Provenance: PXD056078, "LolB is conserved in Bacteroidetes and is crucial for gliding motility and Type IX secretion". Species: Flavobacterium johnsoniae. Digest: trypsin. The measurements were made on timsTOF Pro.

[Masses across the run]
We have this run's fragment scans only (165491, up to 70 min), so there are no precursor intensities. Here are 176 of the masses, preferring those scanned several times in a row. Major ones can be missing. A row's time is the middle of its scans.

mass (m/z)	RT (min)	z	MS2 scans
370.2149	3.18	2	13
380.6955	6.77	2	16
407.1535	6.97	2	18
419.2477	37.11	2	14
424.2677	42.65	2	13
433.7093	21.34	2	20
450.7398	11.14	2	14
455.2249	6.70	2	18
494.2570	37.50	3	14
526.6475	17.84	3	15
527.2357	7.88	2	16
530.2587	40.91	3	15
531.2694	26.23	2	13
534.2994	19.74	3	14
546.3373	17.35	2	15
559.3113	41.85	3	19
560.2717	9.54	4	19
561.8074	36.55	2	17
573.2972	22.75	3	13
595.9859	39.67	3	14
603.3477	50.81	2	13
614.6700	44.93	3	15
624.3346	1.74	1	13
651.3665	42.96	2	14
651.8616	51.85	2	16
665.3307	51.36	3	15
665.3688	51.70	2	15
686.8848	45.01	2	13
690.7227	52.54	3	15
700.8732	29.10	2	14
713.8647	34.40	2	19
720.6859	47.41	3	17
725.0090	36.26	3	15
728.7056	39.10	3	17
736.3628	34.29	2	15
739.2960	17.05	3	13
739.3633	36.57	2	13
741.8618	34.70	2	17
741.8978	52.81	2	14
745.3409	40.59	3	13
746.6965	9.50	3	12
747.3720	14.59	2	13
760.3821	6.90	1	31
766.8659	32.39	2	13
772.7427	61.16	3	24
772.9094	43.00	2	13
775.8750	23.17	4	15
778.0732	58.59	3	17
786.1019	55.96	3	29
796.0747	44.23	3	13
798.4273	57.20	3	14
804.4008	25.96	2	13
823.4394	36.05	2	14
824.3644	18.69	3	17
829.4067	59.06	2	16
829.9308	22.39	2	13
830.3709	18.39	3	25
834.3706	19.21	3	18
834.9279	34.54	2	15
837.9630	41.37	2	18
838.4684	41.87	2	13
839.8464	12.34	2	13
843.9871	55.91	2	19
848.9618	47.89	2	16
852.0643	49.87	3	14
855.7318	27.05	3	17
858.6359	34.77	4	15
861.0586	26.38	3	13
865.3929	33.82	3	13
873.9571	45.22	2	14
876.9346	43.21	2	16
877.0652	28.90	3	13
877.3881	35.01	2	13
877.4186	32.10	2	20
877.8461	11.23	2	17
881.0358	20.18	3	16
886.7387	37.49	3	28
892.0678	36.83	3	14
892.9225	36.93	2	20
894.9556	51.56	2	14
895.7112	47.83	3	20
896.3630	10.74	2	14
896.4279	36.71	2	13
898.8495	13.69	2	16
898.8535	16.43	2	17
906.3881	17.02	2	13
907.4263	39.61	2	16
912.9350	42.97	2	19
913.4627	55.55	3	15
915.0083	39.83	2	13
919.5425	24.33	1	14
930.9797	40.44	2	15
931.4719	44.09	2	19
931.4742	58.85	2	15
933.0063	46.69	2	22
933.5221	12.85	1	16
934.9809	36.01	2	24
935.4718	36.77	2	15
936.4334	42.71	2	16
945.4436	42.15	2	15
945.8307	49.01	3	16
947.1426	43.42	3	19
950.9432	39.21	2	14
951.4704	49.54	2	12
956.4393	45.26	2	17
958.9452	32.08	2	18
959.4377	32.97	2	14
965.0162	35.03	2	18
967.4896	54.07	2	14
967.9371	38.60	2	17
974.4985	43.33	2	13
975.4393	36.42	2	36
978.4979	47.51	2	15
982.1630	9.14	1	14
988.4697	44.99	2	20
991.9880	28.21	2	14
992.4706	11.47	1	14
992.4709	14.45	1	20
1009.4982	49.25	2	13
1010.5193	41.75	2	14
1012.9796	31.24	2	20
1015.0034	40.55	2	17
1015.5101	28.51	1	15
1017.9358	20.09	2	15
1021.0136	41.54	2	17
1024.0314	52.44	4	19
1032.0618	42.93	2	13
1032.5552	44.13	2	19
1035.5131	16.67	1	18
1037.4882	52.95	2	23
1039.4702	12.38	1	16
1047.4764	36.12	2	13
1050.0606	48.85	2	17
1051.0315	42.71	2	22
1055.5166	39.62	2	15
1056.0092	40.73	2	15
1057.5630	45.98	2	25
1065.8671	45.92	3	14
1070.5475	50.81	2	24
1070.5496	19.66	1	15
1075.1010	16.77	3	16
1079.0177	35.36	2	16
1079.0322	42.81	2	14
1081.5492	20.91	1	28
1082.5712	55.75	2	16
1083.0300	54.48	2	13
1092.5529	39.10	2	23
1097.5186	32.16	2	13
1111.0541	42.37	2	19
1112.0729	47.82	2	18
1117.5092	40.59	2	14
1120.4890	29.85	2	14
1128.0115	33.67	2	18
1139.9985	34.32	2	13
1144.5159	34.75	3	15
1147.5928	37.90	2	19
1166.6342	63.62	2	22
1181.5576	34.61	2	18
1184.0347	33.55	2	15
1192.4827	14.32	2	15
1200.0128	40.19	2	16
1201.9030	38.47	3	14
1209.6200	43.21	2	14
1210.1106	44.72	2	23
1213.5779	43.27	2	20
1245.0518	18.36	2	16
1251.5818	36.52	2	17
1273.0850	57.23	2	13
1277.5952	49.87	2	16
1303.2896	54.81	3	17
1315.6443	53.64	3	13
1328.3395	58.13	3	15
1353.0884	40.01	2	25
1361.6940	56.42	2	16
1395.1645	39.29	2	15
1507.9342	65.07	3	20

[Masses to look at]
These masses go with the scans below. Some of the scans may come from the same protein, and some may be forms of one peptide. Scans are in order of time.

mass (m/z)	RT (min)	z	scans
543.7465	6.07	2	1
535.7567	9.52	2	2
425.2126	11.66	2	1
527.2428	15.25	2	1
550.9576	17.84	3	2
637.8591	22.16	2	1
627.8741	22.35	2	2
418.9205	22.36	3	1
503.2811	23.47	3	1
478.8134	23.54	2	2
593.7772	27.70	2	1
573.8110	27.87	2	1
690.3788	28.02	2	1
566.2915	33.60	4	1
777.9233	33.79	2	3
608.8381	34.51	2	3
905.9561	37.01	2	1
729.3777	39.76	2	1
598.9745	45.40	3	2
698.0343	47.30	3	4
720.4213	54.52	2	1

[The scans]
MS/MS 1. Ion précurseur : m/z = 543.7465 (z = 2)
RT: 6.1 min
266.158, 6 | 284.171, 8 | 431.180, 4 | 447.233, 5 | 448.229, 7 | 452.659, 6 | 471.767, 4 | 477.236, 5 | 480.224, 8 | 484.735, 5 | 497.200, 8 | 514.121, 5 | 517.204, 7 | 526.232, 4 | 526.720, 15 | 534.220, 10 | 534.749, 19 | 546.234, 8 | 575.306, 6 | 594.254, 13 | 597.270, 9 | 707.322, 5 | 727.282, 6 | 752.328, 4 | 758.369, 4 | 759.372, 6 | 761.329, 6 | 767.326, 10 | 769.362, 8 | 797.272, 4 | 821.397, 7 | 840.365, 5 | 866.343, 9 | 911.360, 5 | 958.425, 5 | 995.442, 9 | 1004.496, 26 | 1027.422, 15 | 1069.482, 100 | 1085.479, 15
Assigned peaks: 594.254 y5+, 821.397 y7+ +NI, 958.425 y8+ +H, 866.343 b7-NH3+, 534.749 prec-H2O++
Rank 1: QHNIM(ox)QDGK, probability 90%

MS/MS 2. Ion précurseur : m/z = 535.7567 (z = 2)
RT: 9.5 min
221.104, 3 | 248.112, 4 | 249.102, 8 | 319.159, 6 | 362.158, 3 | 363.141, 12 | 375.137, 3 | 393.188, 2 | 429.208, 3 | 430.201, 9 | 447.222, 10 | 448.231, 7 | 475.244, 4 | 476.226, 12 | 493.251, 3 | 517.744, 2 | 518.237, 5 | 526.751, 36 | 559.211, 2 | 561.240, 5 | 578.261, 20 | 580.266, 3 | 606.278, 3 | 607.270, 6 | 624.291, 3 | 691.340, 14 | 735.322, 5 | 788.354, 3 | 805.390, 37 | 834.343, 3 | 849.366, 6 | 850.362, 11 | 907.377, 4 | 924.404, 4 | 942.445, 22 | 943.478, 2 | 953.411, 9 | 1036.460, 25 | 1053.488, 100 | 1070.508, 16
Assigned peaks: 319.159 y3+ +DGK, 447.222 y4+ +Q, 578.261 y5+ +M, 691.340 y6+ +I, 805.390 y7+ +N, 942.445 y8+ +H, 493.251 b4+, 624.291 b5+ +M, 924.404 b8+ +QDG, 429.208 y4-H2O+, 430.201 y4-NH3+, 561.240 y5-NH3+, 788.354 y7-NH3+, 248.112 b2-H2O+, 249.102 b2-NH3+, 362.158 b3-H2O+, 363.141 b3-NH3+, 475.244 b4-H2O+, 476.226 b4-NH3+, 606.278 b5-H2O+, 607.270 b5-NH3+, 735.322 b6-NH3+, 849.366 b7-H2O+, 850.362 b7-NH3+, 907.377 b8-NH3+, 526.751 prec-H2O++, 1070.508 prec+
Rank 1: QHNIMQDGK, probability 99%

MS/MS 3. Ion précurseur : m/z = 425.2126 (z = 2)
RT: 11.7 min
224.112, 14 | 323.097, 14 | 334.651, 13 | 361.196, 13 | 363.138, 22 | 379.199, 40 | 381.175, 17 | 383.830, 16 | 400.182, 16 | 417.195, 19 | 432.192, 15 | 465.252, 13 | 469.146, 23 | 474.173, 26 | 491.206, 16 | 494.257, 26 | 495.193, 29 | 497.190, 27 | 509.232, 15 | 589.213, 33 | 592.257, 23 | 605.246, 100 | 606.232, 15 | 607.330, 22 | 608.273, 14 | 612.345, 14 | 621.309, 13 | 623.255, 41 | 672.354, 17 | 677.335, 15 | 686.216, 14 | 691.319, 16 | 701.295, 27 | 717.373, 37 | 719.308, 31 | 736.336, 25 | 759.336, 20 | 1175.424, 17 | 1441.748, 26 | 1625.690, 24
Assigned peaks: no assignments
Rank 1: unidentified

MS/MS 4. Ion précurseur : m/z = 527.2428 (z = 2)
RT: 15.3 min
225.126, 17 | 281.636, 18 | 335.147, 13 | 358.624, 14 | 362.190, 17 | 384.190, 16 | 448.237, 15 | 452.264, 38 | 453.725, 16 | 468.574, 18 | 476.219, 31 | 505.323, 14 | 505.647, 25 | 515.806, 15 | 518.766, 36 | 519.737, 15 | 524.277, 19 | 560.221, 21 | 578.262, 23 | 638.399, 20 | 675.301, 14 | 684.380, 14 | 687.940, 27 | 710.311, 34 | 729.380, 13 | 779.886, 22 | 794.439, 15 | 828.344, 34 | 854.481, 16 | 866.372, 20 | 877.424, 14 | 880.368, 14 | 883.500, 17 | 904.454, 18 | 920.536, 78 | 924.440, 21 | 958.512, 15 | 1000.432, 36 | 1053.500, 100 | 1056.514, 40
Assigned peaks: 578.262 y5+, 476.219 b4+, 924.440 y8-H2O+, 335.147 a3+
Rank 1: (pyro)-QHNIMQDGK, probability 60%

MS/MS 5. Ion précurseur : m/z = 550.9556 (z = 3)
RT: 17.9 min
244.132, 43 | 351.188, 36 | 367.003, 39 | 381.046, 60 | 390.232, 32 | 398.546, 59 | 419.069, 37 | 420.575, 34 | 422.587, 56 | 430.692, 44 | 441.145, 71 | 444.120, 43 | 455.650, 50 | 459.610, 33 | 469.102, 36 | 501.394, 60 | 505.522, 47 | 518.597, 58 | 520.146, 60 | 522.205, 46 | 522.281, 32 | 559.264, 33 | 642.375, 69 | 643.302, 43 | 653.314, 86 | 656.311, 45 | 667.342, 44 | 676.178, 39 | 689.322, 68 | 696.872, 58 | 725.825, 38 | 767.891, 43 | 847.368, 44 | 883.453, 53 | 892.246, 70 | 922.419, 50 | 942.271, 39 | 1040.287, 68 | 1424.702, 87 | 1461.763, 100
Assigned peaks: no assignments
Rank 1: no confident match

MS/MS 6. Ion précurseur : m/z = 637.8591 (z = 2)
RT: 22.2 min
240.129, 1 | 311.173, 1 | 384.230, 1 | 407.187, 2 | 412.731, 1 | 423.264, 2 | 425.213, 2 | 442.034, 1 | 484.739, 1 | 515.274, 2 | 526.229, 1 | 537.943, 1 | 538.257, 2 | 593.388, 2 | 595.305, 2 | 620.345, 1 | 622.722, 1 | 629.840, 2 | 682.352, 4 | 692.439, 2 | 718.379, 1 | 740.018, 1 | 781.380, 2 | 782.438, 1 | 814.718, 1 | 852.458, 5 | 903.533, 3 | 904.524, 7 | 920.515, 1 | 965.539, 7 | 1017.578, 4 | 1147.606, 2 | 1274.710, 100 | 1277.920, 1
Assigned peaks: 423.264 y3+ +IYK, 692.439 y6+ +VVA, 903.533 y8+ +PN, 1017.578 y9+ +N, 682.352 b6+, 852.458 b8+ +VA, 965.539 b9+ +I, 1274.710 prec+
Rank 1: KENPNVVAIYK, probability 99%

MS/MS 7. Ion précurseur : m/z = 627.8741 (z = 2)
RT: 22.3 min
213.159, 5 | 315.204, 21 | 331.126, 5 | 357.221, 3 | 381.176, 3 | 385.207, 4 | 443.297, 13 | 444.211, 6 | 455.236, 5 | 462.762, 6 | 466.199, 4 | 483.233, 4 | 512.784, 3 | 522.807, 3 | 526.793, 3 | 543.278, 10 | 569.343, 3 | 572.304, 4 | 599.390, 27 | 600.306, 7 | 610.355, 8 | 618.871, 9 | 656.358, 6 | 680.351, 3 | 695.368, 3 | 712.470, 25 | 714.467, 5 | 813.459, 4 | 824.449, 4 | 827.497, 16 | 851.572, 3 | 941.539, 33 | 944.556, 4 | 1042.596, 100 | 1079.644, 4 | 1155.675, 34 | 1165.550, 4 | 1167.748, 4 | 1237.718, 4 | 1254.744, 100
Assigned peaks: 315.204 y3+ +PAK, 443.297 y4+ +K, 599.390 y6+ +GV, 712.470 y7+ +L, 827.497 y8+ +D, 941.539 y9+ +N, 1042.596 y10+ +T, 1155.675 y11+ +L, 213.159 b2+ +VL, 543.278 b5+ +TND, 656.358 b6+ +L, 462.762 y9-NH3++, 512.784 y10-H2O++, 569.343 y11-H2O++, 695.368 b7-H2O+, 618.871 prec-H2O++, 1254.744 prec+, 331.126 int. TND, 385.207 int. DLGV, 444.211 int. LTND
Rank 1: VLTNDLGVKPAK, probability 75%

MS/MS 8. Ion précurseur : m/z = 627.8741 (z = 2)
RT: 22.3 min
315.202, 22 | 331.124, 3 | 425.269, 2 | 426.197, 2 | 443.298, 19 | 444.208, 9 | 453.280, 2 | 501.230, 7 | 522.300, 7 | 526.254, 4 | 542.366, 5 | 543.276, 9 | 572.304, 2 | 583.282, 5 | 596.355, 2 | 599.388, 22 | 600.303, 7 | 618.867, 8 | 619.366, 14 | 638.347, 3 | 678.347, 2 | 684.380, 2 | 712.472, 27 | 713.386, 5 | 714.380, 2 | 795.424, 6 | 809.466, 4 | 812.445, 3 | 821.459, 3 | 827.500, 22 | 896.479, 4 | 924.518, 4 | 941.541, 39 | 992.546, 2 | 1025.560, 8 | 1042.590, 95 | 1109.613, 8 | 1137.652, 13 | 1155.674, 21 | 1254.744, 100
Assigned peaks: 315.202 y3+ +PAK, 443.298 y4+ +K, 542.366 y5+ +V, 599.388 y6+ +G, 712.472 y7+ +L, 827.500 y8+ +D, 941.541 y9+ +N, 1042.590 y10+ +T, 1155.674 y11+ +L, 543.276 b5+, 713.386 b7+ +LG, 812.445 b8+ +V, 924.518 y9-NH3+, 1025.560 y10-NH3+, 526.254 b5-NH3+, 638.347 b6-H2O+, 795.424 b8-NH3+, 618.867 prec-H2O++, 619.366 prec-NH3++, 1254.744 prec+, 331.124 int. TND, 444.208 int. LTND
Rank 1: VLTNDLGVKPAK, probability 75%

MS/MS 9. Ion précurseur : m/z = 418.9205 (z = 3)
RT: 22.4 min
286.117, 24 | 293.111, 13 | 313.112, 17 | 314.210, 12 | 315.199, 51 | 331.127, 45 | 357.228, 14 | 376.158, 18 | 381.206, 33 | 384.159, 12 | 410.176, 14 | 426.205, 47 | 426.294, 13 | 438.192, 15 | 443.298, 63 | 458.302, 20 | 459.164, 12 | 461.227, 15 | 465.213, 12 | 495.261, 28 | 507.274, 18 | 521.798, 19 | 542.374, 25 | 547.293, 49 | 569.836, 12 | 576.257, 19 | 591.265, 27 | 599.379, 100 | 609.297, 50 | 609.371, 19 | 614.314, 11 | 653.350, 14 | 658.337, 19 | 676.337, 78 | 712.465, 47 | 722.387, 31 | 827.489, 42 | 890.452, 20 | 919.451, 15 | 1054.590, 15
Assigned peaks: 315.199 y3+ +PAK, 443.298 y4+ +K, 542.374 y5+ +V, 599.379 y6+ +G, 712.465 y7+ +L, 827.489 y8+ +D, 521.798 y10++ +TN, 314.210 b3+ +VLT, 569.836 y11-NH3++
Rank 1: VLTNDLGVKPAK, probability 75%

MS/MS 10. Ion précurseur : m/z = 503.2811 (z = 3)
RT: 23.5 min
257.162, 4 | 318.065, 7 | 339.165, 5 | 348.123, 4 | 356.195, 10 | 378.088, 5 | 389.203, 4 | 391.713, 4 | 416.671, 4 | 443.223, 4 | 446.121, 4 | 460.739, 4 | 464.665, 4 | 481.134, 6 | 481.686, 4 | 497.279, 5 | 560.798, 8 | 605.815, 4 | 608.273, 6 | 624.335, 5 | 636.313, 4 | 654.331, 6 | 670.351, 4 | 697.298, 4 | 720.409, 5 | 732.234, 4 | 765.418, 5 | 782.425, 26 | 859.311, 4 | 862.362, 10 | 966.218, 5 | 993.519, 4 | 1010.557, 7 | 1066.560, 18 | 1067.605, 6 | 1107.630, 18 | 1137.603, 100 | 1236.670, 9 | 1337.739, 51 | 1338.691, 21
Assigned peaks: 782.425 y6+, 391.713 y6++, 1066.560 y9+ +GNL, 1137.603 y10+ +A, 1236.670 y11+ +V, 1337.739 y12+ +T, 560.798 y10-NH3++, 497.279 prec-H2O+++
Rank 1: AVTVAGNLLDHNRK, probability 55%

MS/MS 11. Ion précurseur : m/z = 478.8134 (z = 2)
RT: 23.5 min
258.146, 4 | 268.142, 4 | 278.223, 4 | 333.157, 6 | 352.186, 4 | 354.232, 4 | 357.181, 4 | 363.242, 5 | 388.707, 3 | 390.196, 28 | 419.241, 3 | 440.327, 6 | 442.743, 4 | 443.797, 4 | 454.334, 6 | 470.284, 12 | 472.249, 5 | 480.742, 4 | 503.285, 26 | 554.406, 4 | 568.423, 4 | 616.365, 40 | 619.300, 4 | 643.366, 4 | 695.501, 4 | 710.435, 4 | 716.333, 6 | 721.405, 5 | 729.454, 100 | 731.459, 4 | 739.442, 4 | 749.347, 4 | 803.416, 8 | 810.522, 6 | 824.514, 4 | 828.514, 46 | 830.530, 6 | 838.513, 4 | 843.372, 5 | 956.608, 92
Assigned peaks: 390.196 y4+, 503.285 y5+ +I, 616.365 y6+ +L, 729.454 y7+ +L, 828.514 y8+ +V, 454.334 b4+, 810.522 b8+, 956.608 prec+
Rank 1: KVLLIGADK, probability 99%

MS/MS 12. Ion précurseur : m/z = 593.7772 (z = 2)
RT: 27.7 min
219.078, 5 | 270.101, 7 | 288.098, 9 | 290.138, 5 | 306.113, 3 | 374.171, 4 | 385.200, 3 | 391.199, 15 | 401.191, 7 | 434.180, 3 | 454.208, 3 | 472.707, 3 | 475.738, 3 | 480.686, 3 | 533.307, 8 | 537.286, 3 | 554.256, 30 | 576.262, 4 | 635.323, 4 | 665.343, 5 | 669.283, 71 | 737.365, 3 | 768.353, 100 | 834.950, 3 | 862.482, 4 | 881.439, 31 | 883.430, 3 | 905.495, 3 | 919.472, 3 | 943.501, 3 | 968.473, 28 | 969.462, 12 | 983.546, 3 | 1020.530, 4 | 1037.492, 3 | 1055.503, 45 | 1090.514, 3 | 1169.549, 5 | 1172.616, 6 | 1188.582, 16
Assigned peaks: 391.199 y3+ +TDR, 554.256 y4+ +Y, 669.283 y5+ +D, 768.353 y6+ +V, 881.439 y7+ +I, 968.473 y8+ +S, 1055.503 y9+ +S, 219.078 b2+ +MS, 306.113 b3+ +S, 374.171 y3-NH3+, 475.738 y8-H2O++, 1037.492 y9-H2O+, 288.098 b3-H2O+, 401.191 b4-H2O+
Rank 1: MSSIVDYTDR, probability 99%

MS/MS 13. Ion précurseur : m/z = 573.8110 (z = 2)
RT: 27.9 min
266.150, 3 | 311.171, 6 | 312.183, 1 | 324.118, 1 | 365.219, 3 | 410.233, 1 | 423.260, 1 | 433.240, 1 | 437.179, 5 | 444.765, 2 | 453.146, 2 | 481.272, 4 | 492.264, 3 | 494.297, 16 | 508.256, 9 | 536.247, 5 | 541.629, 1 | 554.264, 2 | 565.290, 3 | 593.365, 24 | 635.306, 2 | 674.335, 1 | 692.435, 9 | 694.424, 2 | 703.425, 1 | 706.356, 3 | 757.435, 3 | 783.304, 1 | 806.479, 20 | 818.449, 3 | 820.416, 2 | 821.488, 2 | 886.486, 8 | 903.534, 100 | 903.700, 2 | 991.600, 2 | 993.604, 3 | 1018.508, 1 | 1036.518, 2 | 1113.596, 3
Against scan 6, the neutral mass is about 128.10 Da lighter. The peaks in common include that scan's y3+, y6+ and y8+. Shifted by that mass: that scan's b6+ to 554.264 (b5+ here).
Assigned peaks: 423.260 y3+ +IYK, 494.297 y4+ +A, 593.365 y5+ +V, 692.435 y6+ +V, 806.479 y7+ +N, 903.534 y8+ +P, 554.264 b5+, 324.118 b3-NH3+, 437.179 b4-H2O+, 536.247 b5-H2O+, 706.356 b7-H2O+, 820.416 b8-NH3+, 311.171 int. PNV
Rank 1: ENPNVVAIYK, probability 95%

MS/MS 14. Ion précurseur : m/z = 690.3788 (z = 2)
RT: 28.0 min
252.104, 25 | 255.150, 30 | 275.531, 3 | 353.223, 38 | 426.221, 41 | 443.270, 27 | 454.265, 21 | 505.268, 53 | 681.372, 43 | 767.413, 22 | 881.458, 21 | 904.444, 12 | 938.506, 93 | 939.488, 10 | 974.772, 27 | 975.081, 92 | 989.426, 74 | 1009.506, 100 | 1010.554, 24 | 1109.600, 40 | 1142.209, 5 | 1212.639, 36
Assigned peaks: 426.221 y3+ +HNR, 767.413 y6+ +LLD, 881.458 y7+ +N, 1009.506 y9+ +AG, 505.268 y9++, 353.223 b4-H2O+, 681.372 prec-H2O++
Rank 1: AVTVAGNLLDHNR, probability 90%

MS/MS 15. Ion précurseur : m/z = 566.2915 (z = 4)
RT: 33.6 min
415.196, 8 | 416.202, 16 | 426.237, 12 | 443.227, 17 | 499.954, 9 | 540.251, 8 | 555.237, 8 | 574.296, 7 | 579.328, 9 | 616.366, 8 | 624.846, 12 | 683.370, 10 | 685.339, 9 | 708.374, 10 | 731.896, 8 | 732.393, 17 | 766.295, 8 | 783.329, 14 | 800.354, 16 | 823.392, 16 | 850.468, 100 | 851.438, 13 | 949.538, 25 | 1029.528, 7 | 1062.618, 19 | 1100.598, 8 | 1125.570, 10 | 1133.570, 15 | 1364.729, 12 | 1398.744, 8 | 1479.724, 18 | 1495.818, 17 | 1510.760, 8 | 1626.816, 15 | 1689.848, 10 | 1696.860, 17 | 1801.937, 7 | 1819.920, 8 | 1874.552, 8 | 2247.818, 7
Assigned peaks: 850.468 y7+, 949.538 y8+ +V, 1062.618 y9+ +L, 624.846 y10++ +W, 731.896 y12++ +VD, 1819.920 y15+ +NQD, 443.227 b4+, 685.339 b6+ +NQ, 800.354 b7+ +D, 1801.937 y15-H2O+, 540.251 b5-NH3+, 783.329 b7-NH3+, 415.196 int. DWL
Rank 1: NNLTNQDVDWLVPHQANKR, probability 90%

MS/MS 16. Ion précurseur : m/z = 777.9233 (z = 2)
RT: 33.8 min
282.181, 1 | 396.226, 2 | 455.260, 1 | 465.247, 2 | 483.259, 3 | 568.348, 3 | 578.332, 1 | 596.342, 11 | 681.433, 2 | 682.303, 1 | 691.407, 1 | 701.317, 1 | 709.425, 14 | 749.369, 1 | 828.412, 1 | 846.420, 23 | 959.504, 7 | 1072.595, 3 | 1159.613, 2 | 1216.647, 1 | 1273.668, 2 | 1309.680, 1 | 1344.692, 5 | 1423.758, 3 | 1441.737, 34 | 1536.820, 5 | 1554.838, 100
Assigned peaks: 749.369 y7+, 846.420 y8+ +P, 959.504 y9+ +I, 1072.595 y10+ +L, 1159.613 y11+ +S, 1216.647 y12+ +G, 1273.668 y13+ +G, 1344.692 y14+ +A, 1441.737 y15+ +P, 282.181 b3+ +IPA, 396.226 b5+ +GG, 483.259 b6+ +S, 596.342 b7+ +L, 709.425 b8+ +I, 1309.680 b14+, 828.412 y8-H2O+, 1423.758 y15-H2O+, 465.247 b6-H2O+, 578.332 b7-H2O+, 691.407 b8-H2O+, 455.260 a6+, 568.348 a7+, 681.433 a8+, 1554.838 prec+
Rank 1: IPAGGSLIPASEDTVK, probability 99%

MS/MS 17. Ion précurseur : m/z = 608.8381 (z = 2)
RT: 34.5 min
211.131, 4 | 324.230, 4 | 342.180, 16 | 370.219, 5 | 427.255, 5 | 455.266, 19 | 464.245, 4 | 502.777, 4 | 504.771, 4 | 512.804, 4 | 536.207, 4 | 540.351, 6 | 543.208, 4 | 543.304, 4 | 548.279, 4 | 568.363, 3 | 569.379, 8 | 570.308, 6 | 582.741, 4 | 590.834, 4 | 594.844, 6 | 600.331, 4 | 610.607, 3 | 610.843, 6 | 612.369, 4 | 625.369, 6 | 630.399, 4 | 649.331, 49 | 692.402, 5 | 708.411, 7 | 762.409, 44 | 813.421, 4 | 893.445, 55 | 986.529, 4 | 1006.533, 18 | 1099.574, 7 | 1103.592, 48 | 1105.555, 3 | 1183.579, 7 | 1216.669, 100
Assigned peaks: 464.245 y4+, 649.331 y7+ +GGA, 762.409 y8+ +I, 893.445 y9+ +M, 1006.533 y10+ +I, 1103.592 y11+ +P, 324.230 b3+ +IPI, 455.266 b4+ +M, 568.363 b5+ +I, 625.369 b6+ +G, 600.331 prec-NH3++, 1216.669 prec+
Rank 1: IPIMIGGATTSR, probability 99%

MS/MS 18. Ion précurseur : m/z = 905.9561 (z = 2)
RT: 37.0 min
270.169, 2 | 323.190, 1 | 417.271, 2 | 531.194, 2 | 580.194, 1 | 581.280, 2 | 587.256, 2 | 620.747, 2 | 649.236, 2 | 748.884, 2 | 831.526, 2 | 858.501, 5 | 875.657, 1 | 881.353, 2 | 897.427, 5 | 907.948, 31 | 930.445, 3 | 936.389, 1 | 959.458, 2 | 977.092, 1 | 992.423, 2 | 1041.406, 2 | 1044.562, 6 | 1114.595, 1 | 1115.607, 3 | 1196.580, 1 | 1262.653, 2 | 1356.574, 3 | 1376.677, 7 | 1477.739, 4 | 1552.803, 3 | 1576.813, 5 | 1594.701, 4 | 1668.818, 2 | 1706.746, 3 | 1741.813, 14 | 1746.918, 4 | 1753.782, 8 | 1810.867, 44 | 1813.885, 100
Assigned peaks: 858.501 y7+, 1044.562 y9+ +DA, 1115.607 y10+ +A, 1262.653 y11+ +M(ox), 1376.677 y12+ +N, 1477.739 y13+ +T, 1576.813 y14+ +V, 936.389 b9-NH3+, 897.427 prec-NH3++
Rank 1: YAVTNM(ox)ADASELILQR, probability 90%

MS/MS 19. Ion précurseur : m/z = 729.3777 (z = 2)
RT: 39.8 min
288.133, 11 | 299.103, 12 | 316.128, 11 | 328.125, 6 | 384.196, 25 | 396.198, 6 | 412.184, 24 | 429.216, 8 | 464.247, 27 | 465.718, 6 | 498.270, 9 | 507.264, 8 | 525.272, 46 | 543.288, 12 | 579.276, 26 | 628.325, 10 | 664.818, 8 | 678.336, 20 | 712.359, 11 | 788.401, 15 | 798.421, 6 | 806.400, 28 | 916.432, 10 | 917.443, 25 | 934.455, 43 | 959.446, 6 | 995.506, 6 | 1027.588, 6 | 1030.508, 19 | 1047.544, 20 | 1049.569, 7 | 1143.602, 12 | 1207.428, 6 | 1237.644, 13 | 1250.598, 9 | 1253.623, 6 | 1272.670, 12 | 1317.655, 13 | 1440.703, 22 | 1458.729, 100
Assigned peaks: no assignments
Rank 1: unidentified

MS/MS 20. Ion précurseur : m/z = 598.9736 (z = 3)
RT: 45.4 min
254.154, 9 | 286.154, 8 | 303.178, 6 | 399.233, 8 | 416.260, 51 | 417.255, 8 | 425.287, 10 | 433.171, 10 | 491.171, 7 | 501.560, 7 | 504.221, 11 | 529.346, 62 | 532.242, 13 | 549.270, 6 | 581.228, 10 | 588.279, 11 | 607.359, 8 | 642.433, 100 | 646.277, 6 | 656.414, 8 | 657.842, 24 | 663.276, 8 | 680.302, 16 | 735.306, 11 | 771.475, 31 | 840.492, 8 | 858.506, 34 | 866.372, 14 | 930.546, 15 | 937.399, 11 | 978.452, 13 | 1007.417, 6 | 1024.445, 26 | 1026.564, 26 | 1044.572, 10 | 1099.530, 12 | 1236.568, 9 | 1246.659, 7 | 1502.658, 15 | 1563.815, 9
Compared with scan 18, the neutral mass is about 16.00 Da lighter. Recurring here: that scan's y7+ and y9+. Moved by the same mass: scan 18's y11+ to 1246.659.
Assigned peaks: 303.178 y2+ +QR, 416.260 y3+ +L, 529.346 y4+ +I, 642.433 y5+ +L, 771.475 y6+ +E, 858.506 y7+ +S, 1044.572 y9+ +DA, 1246.659 y11+ +MA, 549.270 b5+, 680.302 b6+ +M, 866.372 b8+ +AD, 937.399 b9+ +A, 1024.445 b10+ +S, 286.154 y2-NH3+, 399.233 y3-NH3+, 840.492 y7-H2O+, 1026.564 y9-H2O+, 532.242 b5-NH3+, 663.276 b6-NH3+, 1007.417 b10-NH3+
Rank 1: YAVTNMADASELILQR, probability 99%

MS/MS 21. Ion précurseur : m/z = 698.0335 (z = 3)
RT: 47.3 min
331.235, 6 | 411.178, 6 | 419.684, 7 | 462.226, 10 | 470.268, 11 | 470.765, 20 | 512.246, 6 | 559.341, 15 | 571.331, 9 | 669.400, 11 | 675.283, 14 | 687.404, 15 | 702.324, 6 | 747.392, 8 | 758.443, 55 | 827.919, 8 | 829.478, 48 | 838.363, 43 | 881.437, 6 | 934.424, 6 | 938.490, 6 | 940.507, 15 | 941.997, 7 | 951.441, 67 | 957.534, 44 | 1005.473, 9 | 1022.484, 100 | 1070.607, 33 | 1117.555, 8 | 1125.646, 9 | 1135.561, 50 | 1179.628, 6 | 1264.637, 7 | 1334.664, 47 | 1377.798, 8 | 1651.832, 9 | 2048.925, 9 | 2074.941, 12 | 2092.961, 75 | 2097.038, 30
Assigned peaks: 331.235 y3+ +IAK, 559.341 y5+ +DL, 687.404 y6+ +Q, 758.443 y7+ +A, 829.478 y8+ +A, 957.534 y9+ +Q, 1070.607 y10+ +I, 571.331 y11++ +A, 675.283 b7+, 838.363 b8+ +Y, 419.684 b8++, 951.441 b9+ +L, 1022.484 b10+ +A, 1135.561 b11+ +I, 1334.664 b13+ +QA, 881.437 b17++, 669.400 y6-H2O+, 940.507 y9-NH3+, 470.268 y9-H2O++, 470.765 y9-NH3++, 934.424 b9-NH3+, 1117.555 b11-H2O+
Rank 1: DADKGTSYLAIQAAQDLIAK, probability 99%

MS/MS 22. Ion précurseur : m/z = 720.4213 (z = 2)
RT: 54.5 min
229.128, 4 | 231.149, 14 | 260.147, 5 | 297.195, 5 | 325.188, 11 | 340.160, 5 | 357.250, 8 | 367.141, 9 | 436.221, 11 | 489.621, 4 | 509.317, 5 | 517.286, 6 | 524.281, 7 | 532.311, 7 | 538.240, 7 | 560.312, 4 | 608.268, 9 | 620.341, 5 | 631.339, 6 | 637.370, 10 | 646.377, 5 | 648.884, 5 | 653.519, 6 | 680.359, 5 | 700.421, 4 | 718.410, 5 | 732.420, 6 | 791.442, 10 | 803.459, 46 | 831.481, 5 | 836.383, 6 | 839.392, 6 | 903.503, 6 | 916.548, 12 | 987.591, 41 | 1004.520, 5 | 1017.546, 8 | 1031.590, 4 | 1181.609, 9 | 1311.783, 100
Assigned peaks: 357.250 y3+ +LPK, 732.420 y6+ +DFI, 803.459 y7+ +A, 916.548 y8+ +L, 987.591 y9+ +A, 1311.783 y12+ +PNI, 340.160 b4+, 524.281 b6+ +IA, 637.370 b7+ +L, 436.221 b5-NH3+, 620.341 b7-NH3+, 325.188 int. PNI
Rank 1: GAPNIALADFILPK, probability 99%

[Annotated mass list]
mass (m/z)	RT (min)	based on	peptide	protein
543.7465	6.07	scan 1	QHNIM(ox)QDGK	fabH
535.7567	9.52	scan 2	QHNIMQDGK	fabH
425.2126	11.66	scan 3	unassigned	-
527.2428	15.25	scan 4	(pyro)-QHNIMQDGK (uncertain)	fabH, if the peptide is right
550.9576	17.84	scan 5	unassigned	-
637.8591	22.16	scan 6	KENPNVVAIYK	Thiol:disulfide interchange protein (A0A1J7CJW6)
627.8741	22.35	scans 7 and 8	VLTNDLGVKPAK (uncertain)	-
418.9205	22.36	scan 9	VLTNDLGVKPAK (uncertain)	-
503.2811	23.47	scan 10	AVTVAGNLLDHNRK (uncertain)	Methionine synthase (A0A1M5GI80), if the peptide is right
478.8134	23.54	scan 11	KVLLIGADK	fabH
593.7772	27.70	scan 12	MSSIVDYTDR	fabH
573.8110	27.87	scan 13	ENPNVVAIYK	Thiol:disulfide interchange protein (A0A1J7CJW6)
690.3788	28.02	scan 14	AVTVAGNLLDHNR	Methionine synthase (A0A1M5GI80)
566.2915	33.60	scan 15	NNLTNQDVDWLVPHQANKR	fabH
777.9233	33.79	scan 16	IPAGGSLIPASEDTVK	fabH
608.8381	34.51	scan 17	IPIMIGGATTSR	Methionine synthase (A0A1M5GI80)
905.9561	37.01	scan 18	YAVTNM(ox)ADASELILQR	fabH
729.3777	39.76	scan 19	unassigned	-
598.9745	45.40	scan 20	YAVTNMADASELILQR	fabH
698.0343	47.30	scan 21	DADKGTSYLAIQAAQDLIAK	fabH
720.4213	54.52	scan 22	GAPNIALADFILPK	Methionine synthase (A0A1M5GI80)

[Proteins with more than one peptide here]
- Scans 1, 2, 11, 12, 15, 16, 18, 20 and 21: 7 peptides of Beta-ketoacyl-[acyl-carrier-protein] synthase III (fabH, A0A1M5TIL7). These scans cover residues 50-69, 137-155, 196-211, 214-222 and 227-261 of its 332 residues. Scan 4 may belong here too.
- Scans 6 and 13: 2 peptides of Thiol:disulfide interchange protein (BKM63_21270, A0A1J7CJW6). These scans cover residues 14-24 of its 110 residues.
- Scans 14, 17 and 22: 3 peptides of Methionine synthase (SAMN05444388_101425, A0A1M5GI80). These scans cover residues 496-507, 531-543 and 704-717 of its 891 residues. Scan 10 may belong here too.